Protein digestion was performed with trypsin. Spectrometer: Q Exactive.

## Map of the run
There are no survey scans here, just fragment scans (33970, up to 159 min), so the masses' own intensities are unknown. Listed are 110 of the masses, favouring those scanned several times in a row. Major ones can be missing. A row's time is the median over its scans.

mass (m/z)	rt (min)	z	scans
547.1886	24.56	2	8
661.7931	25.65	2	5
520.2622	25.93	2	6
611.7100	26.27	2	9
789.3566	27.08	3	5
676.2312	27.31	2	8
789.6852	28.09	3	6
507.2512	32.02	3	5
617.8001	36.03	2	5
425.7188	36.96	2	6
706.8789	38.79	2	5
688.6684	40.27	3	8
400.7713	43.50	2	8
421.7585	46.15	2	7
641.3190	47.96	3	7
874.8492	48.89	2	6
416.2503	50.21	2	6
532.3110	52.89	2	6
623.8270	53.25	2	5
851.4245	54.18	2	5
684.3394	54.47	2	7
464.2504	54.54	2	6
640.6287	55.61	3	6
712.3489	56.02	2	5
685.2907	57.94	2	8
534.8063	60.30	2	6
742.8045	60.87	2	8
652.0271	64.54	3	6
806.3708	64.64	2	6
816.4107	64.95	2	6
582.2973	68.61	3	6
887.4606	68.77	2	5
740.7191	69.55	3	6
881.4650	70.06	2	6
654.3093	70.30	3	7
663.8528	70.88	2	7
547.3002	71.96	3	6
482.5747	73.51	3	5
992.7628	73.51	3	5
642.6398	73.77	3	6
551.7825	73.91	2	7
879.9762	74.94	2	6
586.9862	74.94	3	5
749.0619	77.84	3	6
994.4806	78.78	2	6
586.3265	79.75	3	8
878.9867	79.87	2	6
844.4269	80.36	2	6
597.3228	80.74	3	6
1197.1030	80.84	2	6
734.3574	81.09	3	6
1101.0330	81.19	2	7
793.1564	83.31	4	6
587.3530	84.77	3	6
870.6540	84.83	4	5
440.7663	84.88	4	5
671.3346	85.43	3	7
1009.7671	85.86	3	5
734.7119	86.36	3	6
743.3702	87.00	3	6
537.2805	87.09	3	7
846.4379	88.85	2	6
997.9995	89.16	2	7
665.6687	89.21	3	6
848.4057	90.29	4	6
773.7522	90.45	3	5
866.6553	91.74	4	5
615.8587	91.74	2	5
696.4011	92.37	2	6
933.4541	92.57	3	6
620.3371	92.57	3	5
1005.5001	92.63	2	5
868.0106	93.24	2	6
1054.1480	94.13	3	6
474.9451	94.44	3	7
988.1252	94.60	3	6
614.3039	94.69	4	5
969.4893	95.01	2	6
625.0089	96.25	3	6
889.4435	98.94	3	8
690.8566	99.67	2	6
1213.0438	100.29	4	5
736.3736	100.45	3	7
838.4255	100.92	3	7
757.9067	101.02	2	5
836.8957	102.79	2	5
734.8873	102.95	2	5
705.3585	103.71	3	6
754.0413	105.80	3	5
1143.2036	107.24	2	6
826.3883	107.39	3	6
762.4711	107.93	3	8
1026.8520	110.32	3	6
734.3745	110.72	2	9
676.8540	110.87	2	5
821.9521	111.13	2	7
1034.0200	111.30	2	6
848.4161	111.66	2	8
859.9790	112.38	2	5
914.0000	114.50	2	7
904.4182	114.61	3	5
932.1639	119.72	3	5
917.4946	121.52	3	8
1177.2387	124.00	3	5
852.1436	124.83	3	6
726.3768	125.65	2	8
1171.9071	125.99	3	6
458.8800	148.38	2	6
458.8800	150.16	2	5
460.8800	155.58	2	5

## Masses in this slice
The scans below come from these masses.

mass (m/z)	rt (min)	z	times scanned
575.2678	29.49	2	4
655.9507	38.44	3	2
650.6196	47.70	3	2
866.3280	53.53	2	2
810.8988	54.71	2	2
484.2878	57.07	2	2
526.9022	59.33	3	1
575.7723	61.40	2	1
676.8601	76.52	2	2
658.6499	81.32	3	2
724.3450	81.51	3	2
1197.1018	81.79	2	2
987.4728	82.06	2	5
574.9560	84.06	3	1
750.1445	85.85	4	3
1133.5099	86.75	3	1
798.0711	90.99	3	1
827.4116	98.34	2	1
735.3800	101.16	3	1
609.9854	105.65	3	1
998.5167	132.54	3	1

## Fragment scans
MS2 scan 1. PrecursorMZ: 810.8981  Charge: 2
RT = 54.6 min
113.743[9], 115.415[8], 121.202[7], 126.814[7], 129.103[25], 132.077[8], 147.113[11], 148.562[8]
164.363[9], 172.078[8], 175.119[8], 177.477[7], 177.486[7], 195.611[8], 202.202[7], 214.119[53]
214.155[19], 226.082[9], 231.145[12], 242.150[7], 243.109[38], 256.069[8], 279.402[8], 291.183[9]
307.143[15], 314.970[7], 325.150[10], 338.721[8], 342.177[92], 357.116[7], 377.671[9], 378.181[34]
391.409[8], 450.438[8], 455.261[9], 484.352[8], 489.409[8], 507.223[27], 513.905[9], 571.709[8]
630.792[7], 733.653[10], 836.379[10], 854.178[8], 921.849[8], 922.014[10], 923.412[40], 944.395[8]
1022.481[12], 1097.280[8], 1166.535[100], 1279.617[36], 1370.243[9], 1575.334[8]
First choice: VNQIGSVSESIEAC[Carbamidomethyl]K [secure]
Matched peaks: 147.113 [y1], 307.143 [y2], 378.181 [y3], 507.223 [y4], 836.379 [y7], 923.412 [y8], 1022.481 [y9], 1166.535 [y11], 1279.617 [y12], 214.119 [b2], 342.177 [b3], 455.261 [b4], 129.103 [y1-H2O], 325.150 [b3-NH3], 214.155 [internal QI-CO], 242.150 [internal QI], 243.109 [internal NQ]

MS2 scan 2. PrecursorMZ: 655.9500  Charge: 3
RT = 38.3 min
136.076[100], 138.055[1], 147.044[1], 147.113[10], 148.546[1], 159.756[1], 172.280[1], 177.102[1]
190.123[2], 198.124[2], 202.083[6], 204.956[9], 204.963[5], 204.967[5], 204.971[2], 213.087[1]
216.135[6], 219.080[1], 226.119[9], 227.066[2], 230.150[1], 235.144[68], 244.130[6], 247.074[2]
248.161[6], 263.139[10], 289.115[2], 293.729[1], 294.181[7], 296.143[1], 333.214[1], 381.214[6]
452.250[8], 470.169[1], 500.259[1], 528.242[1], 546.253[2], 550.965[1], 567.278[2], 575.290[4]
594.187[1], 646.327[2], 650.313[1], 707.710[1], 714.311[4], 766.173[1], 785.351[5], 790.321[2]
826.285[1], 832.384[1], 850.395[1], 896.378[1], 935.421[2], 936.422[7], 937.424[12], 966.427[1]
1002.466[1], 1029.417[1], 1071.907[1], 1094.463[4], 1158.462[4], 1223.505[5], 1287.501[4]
First choice: YVSNSKEEN[Deamidated]EAM[Oxidation]DASFK [secure]
Matched peaks: 147.113 [y1], 294.181 [y2], 381.214 [y3], 452.250 [y4], 567.278 [y5], 714.311 [y6], 785.351 [y7], 1029.417 [y9], 1158.462 [y10], 1287.501 [y11], 263.139 [b2], 937.424 [b8], 650.313 [y6-CH4SO], 850.395 [y8-CH4SO], 896.378 [y8-H2O], 1094.463 [y10-CH4SO], 1223.505 [y11-CH4SO], 235.144 [a2], 198.124 [internal SK-H2O], 202.083 [internal SN], 216.135 [internal SK], 219.080 [internal AM[Oxidation]], 289.115 [internal SNS], 136.076 [immonium Y]

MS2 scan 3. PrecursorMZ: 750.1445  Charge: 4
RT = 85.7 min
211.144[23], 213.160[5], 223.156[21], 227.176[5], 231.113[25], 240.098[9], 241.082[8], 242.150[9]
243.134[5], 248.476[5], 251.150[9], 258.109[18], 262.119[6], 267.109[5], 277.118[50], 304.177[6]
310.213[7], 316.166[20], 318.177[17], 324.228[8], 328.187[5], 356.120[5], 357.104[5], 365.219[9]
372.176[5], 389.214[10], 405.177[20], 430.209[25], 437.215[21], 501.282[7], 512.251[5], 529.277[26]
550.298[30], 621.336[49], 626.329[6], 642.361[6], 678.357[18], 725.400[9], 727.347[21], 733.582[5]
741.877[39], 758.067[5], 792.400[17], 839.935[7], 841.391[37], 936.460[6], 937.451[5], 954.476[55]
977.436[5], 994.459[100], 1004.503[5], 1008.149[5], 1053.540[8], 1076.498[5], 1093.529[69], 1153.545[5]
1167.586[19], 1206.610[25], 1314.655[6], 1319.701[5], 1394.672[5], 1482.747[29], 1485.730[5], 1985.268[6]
First choice: HIADLAGNSN[Deamidated]VILPVPAFNVINGGSHAGNK [probable]
Matched peaks: 318.177 [y3], 389.214 [y4], 727.347 [y8], 841.391 [y9], 954.476 [y10], 1053.540 [y11], 1167.586 [y12], 1314.655 [y13], 1482.747 [y15], 741.877 [y15++], 839.935 [y17++], 251.150 [b2], 437.215 [b4], 550.298 [b5], 621.336 [b6], 678.357 [b7], 792.400 [b8], 994.459 [b10], 1093.529 [b11], 1206.610 [b12], 1319.701 [b13], 936.460 [y10-H2O], 937.451 [y10-NH3], 304.177 [b3-H2O], 977.436 [b10-NH3], 1076.498 [b11-NH3], 223.156 [a2], 211.144 [internal LP], 213.160 [internal VI], 227.176 [internal IL], 242.150 [internal LAG], 262.119 [internal FN], 310.213 [internal LPV], 316.166 [internal PAF], 324.228 [internal ILP], 328.187 [internal N[Deamidated]VI], 365.219 [internal PVPA], 430.209 [internal PAFN], 529.277 [internal PAFNV], 626.329 [internal PVPAFN], 642.361 [internal PAFNVI]

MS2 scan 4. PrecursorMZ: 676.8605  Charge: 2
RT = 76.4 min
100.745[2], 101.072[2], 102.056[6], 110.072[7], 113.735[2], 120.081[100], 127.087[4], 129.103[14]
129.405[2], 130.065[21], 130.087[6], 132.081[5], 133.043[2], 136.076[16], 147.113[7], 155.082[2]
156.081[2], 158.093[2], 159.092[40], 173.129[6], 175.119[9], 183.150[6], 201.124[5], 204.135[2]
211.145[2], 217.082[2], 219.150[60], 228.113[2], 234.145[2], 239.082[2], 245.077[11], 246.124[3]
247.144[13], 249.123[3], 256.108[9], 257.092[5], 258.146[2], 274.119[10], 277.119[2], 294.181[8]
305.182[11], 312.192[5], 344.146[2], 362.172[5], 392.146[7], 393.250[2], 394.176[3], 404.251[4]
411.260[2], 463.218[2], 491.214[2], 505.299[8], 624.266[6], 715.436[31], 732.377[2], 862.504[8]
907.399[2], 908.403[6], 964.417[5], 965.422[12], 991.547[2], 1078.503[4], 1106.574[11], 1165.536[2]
First choice: FVDEFPLTVTGK [secure]
Matched peaks: 147.113 [y1], 204.135 [y2], 305.182 [y3], 404.251 [y4], 505.299 [y5], 715.436 [y7], 862.504 [y8], 991.547 [y9], 1106.574 [y10], 247.144 [b2], 362.172 [b3], 491.214 [b4], 129.103 [y1-H2O], 130.087 [y1-NH3], 219.150 [a2], 463.218 [a4], 173.129 [internal TV-CO], 183.150 [internal PL-CO], 201.124 [internal TV], 211.145 [internal PL], 217.082 [internal DE-CO], 245.077 [internal DE], 249.123 [internal EF-CO], 258.146 [internal VTG], 277.119 [internal EF], 294.181 [internal PLT-H2O], 312.192 [internal PLT], 344.146 [internal VDE], 392.146 [internal DEF], 411.260 [internal PLTV], 102.056 [immonium E], 120.081 [immonium F]

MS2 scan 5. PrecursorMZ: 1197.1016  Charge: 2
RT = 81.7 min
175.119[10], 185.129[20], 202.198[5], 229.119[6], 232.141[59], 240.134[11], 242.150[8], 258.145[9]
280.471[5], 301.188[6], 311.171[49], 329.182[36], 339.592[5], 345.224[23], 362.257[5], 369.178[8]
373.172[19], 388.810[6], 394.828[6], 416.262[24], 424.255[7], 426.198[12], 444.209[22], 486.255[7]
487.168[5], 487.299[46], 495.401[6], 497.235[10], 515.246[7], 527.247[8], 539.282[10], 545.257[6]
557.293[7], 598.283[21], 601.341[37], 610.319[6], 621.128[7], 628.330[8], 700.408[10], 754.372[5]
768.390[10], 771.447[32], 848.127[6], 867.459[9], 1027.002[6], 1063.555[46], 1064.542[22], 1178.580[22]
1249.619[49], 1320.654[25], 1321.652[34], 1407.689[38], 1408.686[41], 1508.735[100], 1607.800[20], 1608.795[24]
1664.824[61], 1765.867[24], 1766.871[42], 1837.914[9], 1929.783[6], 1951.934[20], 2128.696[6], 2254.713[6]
First choice: not identified

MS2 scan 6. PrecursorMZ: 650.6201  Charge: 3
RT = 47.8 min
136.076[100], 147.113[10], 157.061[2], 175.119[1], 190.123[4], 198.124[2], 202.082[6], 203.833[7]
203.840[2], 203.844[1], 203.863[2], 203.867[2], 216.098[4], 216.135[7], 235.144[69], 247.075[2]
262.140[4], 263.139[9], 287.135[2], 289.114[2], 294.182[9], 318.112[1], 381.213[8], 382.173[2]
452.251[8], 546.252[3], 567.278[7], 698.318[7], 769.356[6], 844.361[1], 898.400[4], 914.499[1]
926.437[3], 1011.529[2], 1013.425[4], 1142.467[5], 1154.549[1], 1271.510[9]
Relative to scan 2, this peptide measures about 15.99 Da lighter. Recurring here: that scan's b2, y1, y2, y3, y4 and y5. Shifted by that mass: scan 2's y6 to 698.318, y7 to 769.356, y9 to 1013.425, y10 to 1142.467, y11 to 1271.510.
First choice: YVSNSKEEN[Deamidated]EAMDASFK [secure]
Matched peaks: 147.113 [y1], 294.182 [y2], 381.213 [y3], 452.251 [y4], 567.278 [y5], 698.318 [y6], 769.356 [y7], 898.400 [y8], 1013.425 [y9], 1142.467 [y10], 1271.510 [y11], 844.361 [y15++], 263.139 [b2], 235.144 [a2], 198.124 [internal SK-H2O], 202.082 [internal SN], 216.135 [internal SK], 247.075 [internal MD], 289.114 [internal SNS], 318.112 [internal AMD], 136.076 [immonium Y]

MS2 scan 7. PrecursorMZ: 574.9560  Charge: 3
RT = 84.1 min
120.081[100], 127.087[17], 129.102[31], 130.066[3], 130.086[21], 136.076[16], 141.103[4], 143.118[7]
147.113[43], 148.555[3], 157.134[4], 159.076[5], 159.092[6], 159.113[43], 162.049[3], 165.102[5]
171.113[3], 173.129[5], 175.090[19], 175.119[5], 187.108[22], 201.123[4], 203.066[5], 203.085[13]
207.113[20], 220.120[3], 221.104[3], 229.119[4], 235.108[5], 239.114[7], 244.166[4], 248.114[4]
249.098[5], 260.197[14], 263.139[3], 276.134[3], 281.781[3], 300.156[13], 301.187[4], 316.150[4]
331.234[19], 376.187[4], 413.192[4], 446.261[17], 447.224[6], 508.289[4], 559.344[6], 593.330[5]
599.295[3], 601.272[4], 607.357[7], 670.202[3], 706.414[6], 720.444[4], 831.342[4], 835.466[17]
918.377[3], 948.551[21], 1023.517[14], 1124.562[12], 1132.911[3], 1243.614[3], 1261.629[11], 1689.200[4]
First choice: VSFQHTGMEFIDALK [secure]
Matched peaks: 147.113 [y1], 260.197 [y2], 331.234 [y3], 446.261 [y4], 559.344 [y5], 706.414 [y6], 835.466 [y7], 1023.517 [y9], 1124.562 [y10], 1261.629 [y11], 187.108 [b2], 599.295 [b5], 129.102 [y1-H2O], 130.086 [y1-NH3], 1243.614 [y11-H2O], 159.113 [a2], 159.076 [internal TG], 201.123 [internal ID-CO], 207.113 [internal SF-CO], 221.104 [internal HT-H2O], 229.119 [internal ID], 235.108 [internal SF], 239.114 [internal HT], 276.134 [internal FQ], 300.156 [internal IDA], 376.187 [internal FID], 413.192 [internal FQH], 447.224 [internal FIDA], 120.081 [immonium F]

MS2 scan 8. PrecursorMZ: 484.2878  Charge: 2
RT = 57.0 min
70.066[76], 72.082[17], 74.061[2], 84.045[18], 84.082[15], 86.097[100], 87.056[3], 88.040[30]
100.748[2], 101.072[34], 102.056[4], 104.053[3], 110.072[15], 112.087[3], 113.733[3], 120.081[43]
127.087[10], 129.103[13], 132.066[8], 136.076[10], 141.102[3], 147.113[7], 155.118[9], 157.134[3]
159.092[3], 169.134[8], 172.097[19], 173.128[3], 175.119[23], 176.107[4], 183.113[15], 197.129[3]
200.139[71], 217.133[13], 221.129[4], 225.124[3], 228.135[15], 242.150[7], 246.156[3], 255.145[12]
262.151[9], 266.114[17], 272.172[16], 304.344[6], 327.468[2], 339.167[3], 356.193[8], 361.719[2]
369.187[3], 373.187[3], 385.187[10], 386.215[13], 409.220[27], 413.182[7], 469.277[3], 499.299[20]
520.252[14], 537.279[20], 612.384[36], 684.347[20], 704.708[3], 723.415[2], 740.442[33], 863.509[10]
First choice: NLQLLNPR [secure]
Matched peaks: 175.119 [y1], 272.172 [y2], 386.215 [y3], 499.299 [y4], 612.384 [y5], 740.442 [y6], 228.135 [b2], 356.193 [b3], 469.277 [b4], 255.145 [y2-NH3], 369.187 [y3-NH3], 723.415 [y6-NH3], 339.167 [b3-NH3], 87.056 [a1], 200.139 [a2], 242.150 [internal LQ], 70.066 [immonium P], 84.045 [immonium Q-NH3], 86.097 [immonium L/I], 101.072 [immonium Q], 112.087 [immonium R-NH3]

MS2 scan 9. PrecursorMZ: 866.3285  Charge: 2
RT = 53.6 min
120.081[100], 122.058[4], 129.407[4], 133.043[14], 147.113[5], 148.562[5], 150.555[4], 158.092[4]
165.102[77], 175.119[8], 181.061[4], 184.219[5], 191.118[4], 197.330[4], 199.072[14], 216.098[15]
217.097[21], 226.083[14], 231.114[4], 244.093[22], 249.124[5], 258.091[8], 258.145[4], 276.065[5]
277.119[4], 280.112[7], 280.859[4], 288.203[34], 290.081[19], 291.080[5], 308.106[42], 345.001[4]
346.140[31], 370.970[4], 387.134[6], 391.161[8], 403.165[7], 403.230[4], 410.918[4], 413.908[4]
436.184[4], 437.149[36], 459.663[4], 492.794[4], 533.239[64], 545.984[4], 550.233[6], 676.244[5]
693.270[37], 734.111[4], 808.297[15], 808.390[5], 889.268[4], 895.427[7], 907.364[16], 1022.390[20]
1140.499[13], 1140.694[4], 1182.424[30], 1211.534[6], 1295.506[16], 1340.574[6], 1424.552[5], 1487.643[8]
First choice: FC[Carbamidomethyl]ELC[Carbamidomethyl]DVDC[Carbamidomethyl]PC[Carbamidomethyl]EK [secure]
Matched peaks: 147.113 [y1], 436.184 [y3], 533.239 [y4], 693.270 [y5], 808.297 [y6], 907.364 [y7], 1022.390 [y8], 1182.424 [y9], 1295.506 [y10], 1424.552 [y11], 308.106 [b2], 437.149 [b3], 550.233 [b4], 258.145 [y2-H2O], 676.244 [y5-NH3], 280.112 [a2], 258.091 [internal C[Carbamidomethyl]P], 276.065 [internal C[Carbamidomethyl]D], 290.081 [internal C[Carbamidomethyl]E], 387.134 [internal PC[Carbamidomethyl]E], 403.165 [internal C[Carbamidomethyl]EL], 120.081 [immonium F], 133.043 [immonium C(cam)]

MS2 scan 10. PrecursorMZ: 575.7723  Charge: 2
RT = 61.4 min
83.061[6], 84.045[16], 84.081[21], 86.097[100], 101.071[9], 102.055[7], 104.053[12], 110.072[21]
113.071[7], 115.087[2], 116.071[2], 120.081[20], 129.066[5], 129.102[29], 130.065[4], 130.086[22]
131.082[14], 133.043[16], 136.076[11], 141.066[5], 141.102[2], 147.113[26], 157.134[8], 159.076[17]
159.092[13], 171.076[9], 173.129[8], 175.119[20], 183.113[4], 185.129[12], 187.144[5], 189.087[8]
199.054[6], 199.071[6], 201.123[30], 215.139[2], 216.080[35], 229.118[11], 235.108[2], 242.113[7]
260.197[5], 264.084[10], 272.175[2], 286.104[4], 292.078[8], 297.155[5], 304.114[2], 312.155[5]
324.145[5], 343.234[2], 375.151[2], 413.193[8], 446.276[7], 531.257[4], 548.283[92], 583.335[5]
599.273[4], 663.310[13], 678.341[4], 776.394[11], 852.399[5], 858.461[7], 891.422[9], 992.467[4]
First choice: ASTDLDPFER [secure]
Matched peaks: 175.119 [y1], 548.283 [y4], 663.310 [y5], 776.394 [y6], 891.422 [y7], 992.467 [y8], 159.076 [b2], 375.151 [b4], 531.257 [y4-NH3], 141.066 [b2-H2O], 242.113 [b3-H2O], 131.082 [a2], 171.076 [internal ST-H2O], 189.087 [internal ST], 201.123 [internal DL-CO], 229.118 [internal DL], 286.104 [internal STD-H2O], 304.114 [internal STD], 84.045 [immonium E-H2O], 86.097 [immonium L/I], 102.055 [immonium E], 120.081 [immonium F]

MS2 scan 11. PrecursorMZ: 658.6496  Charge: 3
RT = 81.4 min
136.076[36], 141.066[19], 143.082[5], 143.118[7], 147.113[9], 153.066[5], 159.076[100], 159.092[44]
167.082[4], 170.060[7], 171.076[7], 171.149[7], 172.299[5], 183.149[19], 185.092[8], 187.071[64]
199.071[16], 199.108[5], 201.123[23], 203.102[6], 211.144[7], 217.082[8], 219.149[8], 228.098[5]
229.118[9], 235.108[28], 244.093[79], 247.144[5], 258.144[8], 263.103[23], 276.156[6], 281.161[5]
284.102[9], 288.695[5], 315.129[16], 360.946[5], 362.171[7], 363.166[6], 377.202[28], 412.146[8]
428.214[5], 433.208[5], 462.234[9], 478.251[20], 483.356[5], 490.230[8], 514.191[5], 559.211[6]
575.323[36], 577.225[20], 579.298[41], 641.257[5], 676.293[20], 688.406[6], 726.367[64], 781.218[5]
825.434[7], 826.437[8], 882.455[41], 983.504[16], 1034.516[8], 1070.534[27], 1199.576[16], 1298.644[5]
First choice: DAGADFVVESTGVFTTTEK [secure]
Matched peaks: 147.113 [y1], 276.156 [y2], 377.202 [y3], 478.251 [y4], 579.298 [y5], 726.367 [y6], 825.434 [y7], 882.455 [y8], 983.504 [y9], 1070.534 [y10], 1199.576 [y11], 1298.644 [y12], 187.071 [b2], 244.093 [b3], 315.129 [b4], 577.225 [b6], 676.293 [b7], 258.144 [y2-H2O], 412.146 [b5-H2O], 559.211 [b6-H2O], 159.076 [a2], 185.092 [internal TT-H2O], 199.071 [internal ES-H2O], 201.123 [internal VE-CO], 203.102 [internal TT], 217.082 [internal ES], 219.149 [internal FV-CO], 229.118 [internal VE], 235.108 [internal DF-CO], 247.144 [internal FV], 263.103 [internal DF], 362.171 [internal DFV], 433.208 [internal ADFV], 826.437 [y7 isotope]

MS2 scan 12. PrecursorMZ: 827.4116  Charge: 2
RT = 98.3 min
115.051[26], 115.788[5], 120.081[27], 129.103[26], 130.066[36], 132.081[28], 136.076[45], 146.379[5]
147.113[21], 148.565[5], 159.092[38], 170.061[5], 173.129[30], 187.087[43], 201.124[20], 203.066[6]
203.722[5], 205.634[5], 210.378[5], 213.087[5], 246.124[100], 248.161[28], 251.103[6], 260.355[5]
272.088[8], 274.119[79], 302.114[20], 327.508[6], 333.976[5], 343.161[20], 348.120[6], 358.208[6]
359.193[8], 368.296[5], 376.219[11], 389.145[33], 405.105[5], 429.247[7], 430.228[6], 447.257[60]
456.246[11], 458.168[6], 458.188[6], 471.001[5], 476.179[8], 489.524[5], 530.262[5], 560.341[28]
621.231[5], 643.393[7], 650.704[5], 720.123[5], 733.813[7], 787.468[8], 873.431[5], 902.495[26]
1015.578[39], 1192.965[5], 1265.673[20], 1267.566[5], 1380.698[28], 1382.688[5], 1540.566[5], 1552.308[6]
First choice: SWDSYIDNLIAQTK [secure]
Matched peaks: 147.113 [y1], 248.161 [y2], 376.219 [y3], 447.257 [y4], 560.341 [y5], 787.468 [y7], 902.495 [y8], 1015.578 [y9], 1265.673 [y11], 1380.698 [y12], 274.119 [b2], 389.145 [b3], 476.179 [b4], 129.103 [y1-H2O], 358.208 [y3-H2O], 359.193 [y3-NH3], 429.247 [y4-H2O], 430.228 [y4-NH3], 458.168 [b4-H2O], 621.231 [b5-H2O], 246.124 [a2], 203.066 [internal DS], 251.103 [internal SY], 302.114 [internal WD], 343.161 [internal IDN], 456.246 [internal IDNL], 136.076 [immonium Y], 159.092 [immonium W]

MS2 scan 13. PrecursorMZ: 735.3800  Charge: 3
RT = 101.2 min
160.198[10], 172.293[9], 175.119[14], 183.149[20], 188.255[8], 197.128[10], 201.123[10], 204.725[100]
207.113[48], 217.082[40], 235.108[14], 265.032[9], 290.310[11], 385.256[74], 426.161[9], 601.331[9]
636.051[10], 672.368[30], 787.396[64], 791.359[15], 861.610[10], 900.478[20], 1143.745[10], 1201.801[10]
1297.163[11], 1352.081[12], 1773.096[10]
First choice: unknown

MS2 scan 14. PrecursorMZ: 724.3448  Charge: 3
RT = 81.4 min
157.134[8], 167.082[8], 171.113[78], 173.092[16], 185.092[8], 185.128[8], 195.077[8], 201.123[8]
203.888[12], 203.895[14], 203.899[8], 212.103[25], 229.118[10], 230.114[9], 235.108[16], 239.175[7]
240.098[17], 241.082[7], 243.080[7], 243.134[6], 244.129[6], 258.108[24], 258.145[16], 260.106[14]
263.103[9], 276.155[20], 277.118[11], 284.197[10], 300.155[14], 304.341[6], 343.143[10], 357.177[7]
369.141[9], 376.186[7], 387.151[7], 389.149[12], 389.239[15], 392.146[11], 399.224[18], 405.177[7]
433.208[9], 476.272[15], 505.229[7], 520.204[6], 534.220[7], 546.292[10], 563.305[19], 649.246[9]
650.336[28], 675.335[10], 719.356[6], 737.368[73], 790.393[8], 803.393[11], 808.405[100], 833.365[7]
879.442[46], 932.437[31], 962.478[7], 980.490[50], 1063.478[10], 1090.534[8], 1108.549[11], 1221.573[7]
First choice: VALDFEQEMQTAASSSSLEK [secure]
Matched peaks: 276.155 [y2], 389.239 [y3], 476.272 [y4], 563.305 [y5], 650.336 [y6], 737.368 [y7], 808.405 [y8], 879.442 [y9], 980.490 [y10], 1108.549 [y11], 171.113 [b2], 284.197 [b3], 399.224 [b4], 546.292 [b5], 675.335 [b6], 803.393 [b7], 932.437 [b8], 1063.478 [b9], 258.145 [y2-H2O], 719.356 [y7-H2O], 790.393 [y8-H2O], 962.478 [y10-H2O], 1090.534 [y11-H2O], 1221.573 [y12-H2O], 157.134 [internal AL-CO], 173.092 [internal TA], 185.128 [internal AL], 201.123 [internal SL], 212.103 [internal QT-H2O], 229.118 [internal LD], 230.114 [internal QT], 235.108 [internal DF-CO], 240.098 [internal EQ-H2O], 243.134 [internal LE], 244.129 [internal TAA], 258.108 [internal EQ], 260.106 [internal MQ], 263.103 [internal DF], 277.118 [internal FE], 300.155 [internal ALD], 369.141 [internal EQE-H2O], 376.186 [internal LDF], 387.151 [internal EQE], 389.149 [internal QEM], 392.146 [internal DFE], 405.177 [internal FEQ], 505.229 [internal LDFE], 520.204 [internal DFEQ], 534.220 [internal FEQE]

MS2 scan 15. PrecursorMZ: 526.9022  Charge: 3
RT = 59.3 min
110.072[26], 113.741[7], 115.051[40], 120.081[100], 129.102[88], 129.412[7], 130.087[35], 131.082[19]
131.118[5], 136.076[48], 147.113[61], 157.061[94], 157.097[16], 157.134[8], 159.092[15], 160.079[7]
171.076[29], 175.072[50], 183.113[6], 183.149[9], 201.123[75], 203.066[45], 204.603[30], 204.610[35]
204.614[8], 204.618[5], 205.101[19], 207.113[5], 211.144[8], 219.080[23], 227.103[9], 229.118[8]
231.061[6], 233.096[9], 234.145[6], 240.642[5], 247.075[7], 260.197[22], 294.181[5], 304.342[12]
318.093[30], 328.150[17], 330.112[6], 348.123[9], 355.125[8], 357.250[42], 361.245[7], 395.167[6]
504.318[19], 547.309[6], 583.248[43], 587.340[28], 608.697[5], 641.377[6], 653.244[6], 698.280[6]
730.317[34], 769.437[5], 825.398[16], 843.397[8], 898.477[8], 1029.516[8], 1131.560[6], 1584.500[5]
First choice: SDDMTMEQHFPLK [secure]
Matched peaks: 147.113 [y1], 260.197 [y2], 357.250 [y3], 504.318 [y4], 641.377 [y5], 769.437 [y6], 898.477 [y7], 1029.516 [y8], 203.066 [b2], 318.093 [b3], 129.102 [y1-H2O], 130.087 [y1-NH3], 175.072 [a2], 330.112 [internal DMT-H2O], 348.123 [internal DMT], 395.167 [internal EQH], 110.072 [immonium H], 120.081 [immonium F]

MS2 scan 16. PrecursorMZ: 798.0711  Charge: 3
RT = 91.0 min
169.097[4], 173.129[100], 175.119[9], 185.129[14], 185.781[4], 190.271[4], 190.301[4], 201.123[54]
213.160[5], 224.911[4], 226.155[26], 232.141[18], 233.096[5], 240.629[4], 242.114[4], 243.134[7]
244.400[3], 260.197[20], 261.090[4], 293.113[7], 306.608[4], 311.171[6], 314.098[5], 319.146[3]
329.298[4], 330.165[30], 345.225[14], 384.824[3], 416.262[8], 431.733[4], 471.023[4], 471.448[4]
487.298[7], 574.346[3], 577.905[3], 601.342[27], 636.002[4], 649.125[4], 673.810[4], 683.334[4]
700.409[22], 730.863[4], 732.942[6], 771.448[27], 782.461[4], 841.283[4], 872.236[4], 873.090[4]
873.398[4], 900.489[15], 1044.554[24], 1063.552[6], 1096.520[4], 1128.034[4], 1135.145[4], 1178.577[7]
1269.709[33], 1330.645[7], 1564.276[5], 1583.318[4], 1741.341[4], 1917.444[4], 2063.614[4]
First choice: AIGSVDSKGVASAADYEAVNAALGR [probable]
Matched peaks: 175.119 [y1], 232.141 [y2], 345.225 [y3], 416.262 [y4], 487.298 [y5], 601.342 [y6], 700.409 [y7], 771.448 [y8], 900.489 [y9], 1063.552 [y10], 1178.577 [y11], 185.129 [b2], 730.863 [y15-H2O++], 311.171 [b4-H2O]

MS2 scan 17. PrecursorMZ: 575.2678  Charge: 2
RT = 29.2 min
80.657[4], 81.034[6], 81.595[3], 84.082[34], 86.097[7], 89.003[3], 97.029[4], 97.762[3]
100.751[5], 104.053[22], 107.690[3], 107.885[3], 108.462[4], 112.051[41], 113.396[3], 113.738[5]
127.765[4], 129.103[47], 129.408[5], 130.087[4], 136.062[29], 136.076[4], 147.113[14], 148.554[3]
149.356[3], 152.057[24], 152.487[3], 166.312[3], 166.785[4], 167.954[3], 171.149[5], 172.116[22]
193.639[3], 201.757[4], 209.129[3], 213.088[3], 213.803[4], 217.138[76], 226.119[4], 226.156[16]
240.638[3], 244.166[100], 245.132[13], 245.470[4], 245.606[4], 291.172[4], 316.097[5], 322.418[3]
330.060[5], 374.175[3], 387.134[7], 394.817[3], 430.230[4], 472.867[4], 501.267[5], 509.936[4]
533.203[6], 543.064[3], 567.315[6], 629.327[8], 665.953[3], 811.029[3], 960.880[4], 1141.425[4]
First choice: MIEM[Oxidation]GAAADPK [secure]
Matched peaks: 147.113 [y1], 244.166 [y2], 430.230 [y4], 501.267 [y5], 629.327 [y7], 245.132 [b2], 374.175 [b3], 129.103 [y1-H2O], 130.087 [y1-NH3], 226.156 [y2-H2O], 217.138 [a2], 84.082 [immonium K-NH3], 86.097 [immonium L/I], 104.053 [immonium M]

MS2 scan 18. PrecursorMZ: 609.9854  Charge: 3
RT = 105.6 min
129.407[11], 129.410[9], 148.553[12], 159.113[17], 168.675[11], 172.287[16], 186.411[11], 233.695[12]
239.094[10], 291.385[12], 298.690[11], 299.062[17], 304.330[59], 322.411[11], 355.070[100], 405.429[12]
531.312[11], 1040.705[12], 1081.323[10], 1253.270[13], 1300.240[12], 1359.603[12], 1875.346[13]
First choice: not identified

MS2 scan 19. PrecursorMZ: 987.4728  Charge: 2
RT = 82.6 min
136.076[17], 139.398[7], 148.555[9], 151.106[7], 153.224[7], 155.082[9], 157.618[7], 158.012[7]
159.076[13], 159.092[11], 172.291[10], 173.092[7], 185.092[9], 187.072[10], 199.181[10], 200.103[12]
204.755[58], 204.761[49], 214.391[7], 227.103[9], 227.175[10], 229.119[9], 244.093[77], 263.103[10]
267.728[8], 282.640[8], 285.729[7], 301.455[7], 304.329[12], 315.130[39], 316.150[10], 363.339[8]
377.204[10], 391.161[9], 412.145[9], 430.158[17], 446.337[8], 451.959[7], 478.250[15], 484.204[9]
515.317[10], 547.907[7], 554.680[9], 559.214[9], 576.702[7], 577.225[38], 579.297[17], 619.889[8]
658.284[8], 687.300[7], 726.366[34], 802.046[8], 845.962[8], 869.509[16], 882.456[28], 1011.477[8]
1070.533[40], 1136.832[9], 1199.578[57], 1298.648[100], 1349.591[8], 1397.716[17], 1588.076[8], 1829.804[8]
The same neutral mass as scan 11, in a different charge state. The peaks in common include scan 11's y3, y4, y5, y6, y8, y10, y11 and y12.
First choice: DAGADFVVESTGVFTTTEK [secure]
Matched peaks: 377.204 [y3], 478.250 [y4], 579.297 [y5], 726.366 [y6], 882.456 [y8], 1070.533 [y10], 1199.578 [y11], 1298.648 [y12], 1397.716 [y13], 187.072 [b2], 244.093 [b3], 315.130 [b4], 430.158 [b5], 577.225 [b6], 412.145 [b5-H2O], 559.214 [b6-H2O], 658.284 [b7-H2O], 159.076 [a2], 200.103 [internal AGA], 229.119 [internal VE], 263.103 [internal DF], 316.150 [internal VES], 391.161 [internal GADF]

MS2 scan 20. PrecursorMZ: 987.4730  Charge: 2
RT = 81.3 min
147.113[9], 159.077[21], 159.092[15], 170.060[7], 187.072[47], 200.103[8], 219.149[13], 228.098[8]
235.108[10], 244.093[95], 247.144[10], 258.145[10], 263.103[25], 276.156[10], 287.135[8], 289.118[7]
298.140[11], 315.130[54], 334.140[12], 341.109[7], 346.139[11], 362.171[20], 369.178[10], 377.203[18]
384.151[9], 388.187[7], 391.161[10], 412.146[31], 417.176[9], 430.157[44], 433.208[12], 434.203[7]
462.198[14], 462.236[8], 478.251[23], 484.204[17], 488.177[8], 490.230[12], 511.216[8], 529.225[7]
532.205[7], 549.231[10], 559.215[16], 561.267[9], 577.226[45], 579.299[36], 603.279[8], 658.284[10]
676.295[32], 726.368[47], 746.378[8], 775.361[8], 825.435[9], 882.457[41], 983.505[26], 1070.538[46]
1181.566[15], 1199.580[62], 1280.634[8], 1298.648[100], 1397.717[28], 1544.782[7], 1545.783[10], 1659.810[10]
Same precursor as scan 19. Shared peaks include that scan's y4, y5, y6, y8, y10, y11, y12 and y13.
First choice: DAGADFVVESTGVFTTTEK [secure]
Matched peaks: 147.113 [y1], 276.156 [y2], 377.203 [y3], 478.251 [y4], 579.299 [y5], 726.368 [y6], 825.435 [y7], 882.457 [y8], 983.505 [y9], 1070.538 [y10], 1199.580 [y11], 1298.648 [y12], 1397.717 [y13], 1544.782 [y14], 1659.810 [y15], 187.072 [b2], 244.093 [b3], 315.130 [b4], 430.157 [b5], 577.226 [b6], 676.295 [b7], 775.361 [b8], 258.145 [y2-H2O], 1181.566 [y11-H2O], 1280.634 [y12-H2O], 412.146 [b5-H2O], 559.215 [b6-H2O], 658.284 [b7-H2O], 159.077 [a2], 287.135 [a4], 549.231 [a6], 200.103 [internal AGA], 219.149 [internal FV-CO], 235.108 [internal DF-CO], 247.144 [internal FV], 263.103 [internal DF], 334.140 [internal ADF], 362.171 [internal DFV], 391.161 [internal GADF], 433.208 [internal ADFV], 1545.783 [y14 isotope]

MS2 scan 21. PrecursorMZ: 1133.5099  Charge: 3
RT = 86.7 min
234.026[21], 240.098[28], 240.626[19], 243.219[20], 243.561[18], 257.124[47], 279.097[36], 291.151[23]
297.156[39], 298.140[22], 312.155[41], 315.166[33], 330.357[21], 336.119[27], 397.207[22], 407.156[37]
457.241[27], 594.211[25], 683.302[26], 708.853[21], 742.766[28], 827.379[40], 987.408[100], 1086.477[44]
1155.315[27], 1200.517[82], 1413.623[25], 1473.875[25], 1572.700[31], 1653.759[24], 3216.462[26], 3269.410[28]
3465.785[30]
First choice: AGYDYLATAAHFAAESSTGTNVNVC[Carbamidomethyl]TTDDFTK [uncertain]
Matched peaks: 827.379 [y7], 987.408 [y8], 1086.477 [y9], 1200.517 [y10], 1413.623 [y12], 407.156 [b4], 683.302 [b6], 297.156 [internal TNV-H2O], 315.166 [internal TNV], 336.119 [internal GYD]

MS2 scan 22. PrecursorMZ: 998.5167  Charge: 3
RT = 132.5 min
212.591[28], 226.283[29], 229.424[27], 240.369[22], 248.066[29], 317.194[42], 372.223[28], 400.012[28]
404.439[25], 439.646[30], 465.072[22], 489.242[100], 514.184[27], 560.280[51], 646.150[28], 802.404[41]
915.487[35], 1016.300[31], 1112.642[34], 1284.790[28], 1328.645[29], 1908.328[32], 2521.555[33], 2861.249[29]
First choice: IASGAPVYQAAVMEYLTAEILELAGN[Deamidated]AAR [uncertain]
Matched peaks: 317.194 [y3], 489.242 [y5], 560.280 [y6], 802.404 [y8], 915.487 [y9]

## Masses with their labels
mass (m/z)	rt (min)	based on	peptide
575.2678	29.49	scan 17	MIEM[Oxidation]GAAADPK
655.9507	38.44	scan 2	YVSNSKEEN[Deamidated]EAM[Oxidation]DASFK
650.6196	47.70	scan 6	YVSNSKEEN[Deamidated]EAMDASFK
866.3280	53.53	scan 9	FC[Carbamidomethyl]ELC[Carbamidomethyl]DVDC[Carbamidomethyl]PC[Carbamidomethyl]EK
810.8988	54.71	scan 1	VNQIGSVSESIEAC[Carbamidomethyl]K
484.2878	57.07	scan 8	NLQLLNPR
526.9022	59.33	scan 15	SDDMTMEQHFPLK
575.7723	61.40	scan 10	ASTDLDPFER
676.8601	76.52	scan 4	FVDEFPLTVTGK
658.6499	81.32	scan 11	DAGADFVVESTGVFTTTEK
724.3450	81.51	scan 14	VALDFEQEMQTAASSSSLEK
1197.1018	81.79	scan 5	unknown
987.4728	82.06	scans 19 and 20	DAGADFVVESTGVFTTTEK
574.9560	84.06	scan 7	VSFQHTGMEFIDALK
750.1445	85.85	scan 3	HIADLAGNSN[Deamidated]VILPVPAFNVINGGSHAGNK
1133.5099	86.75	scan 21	AGYDYLATAAHFAAESSTGTNVNVC[Carbamidomethyl]TTDDFTK (uncertain)
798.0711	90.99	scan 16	AIGSVDSKGVASAADYEAVNAALGR
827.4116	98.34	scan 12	SWDSYIDNLIAQTK
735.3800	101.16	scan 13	unknown
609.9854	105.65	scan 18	unknown
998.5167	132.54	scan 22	IASGAPVYQAAVMEYLTAEILELAGN[Deamidated]AAR (uncertain)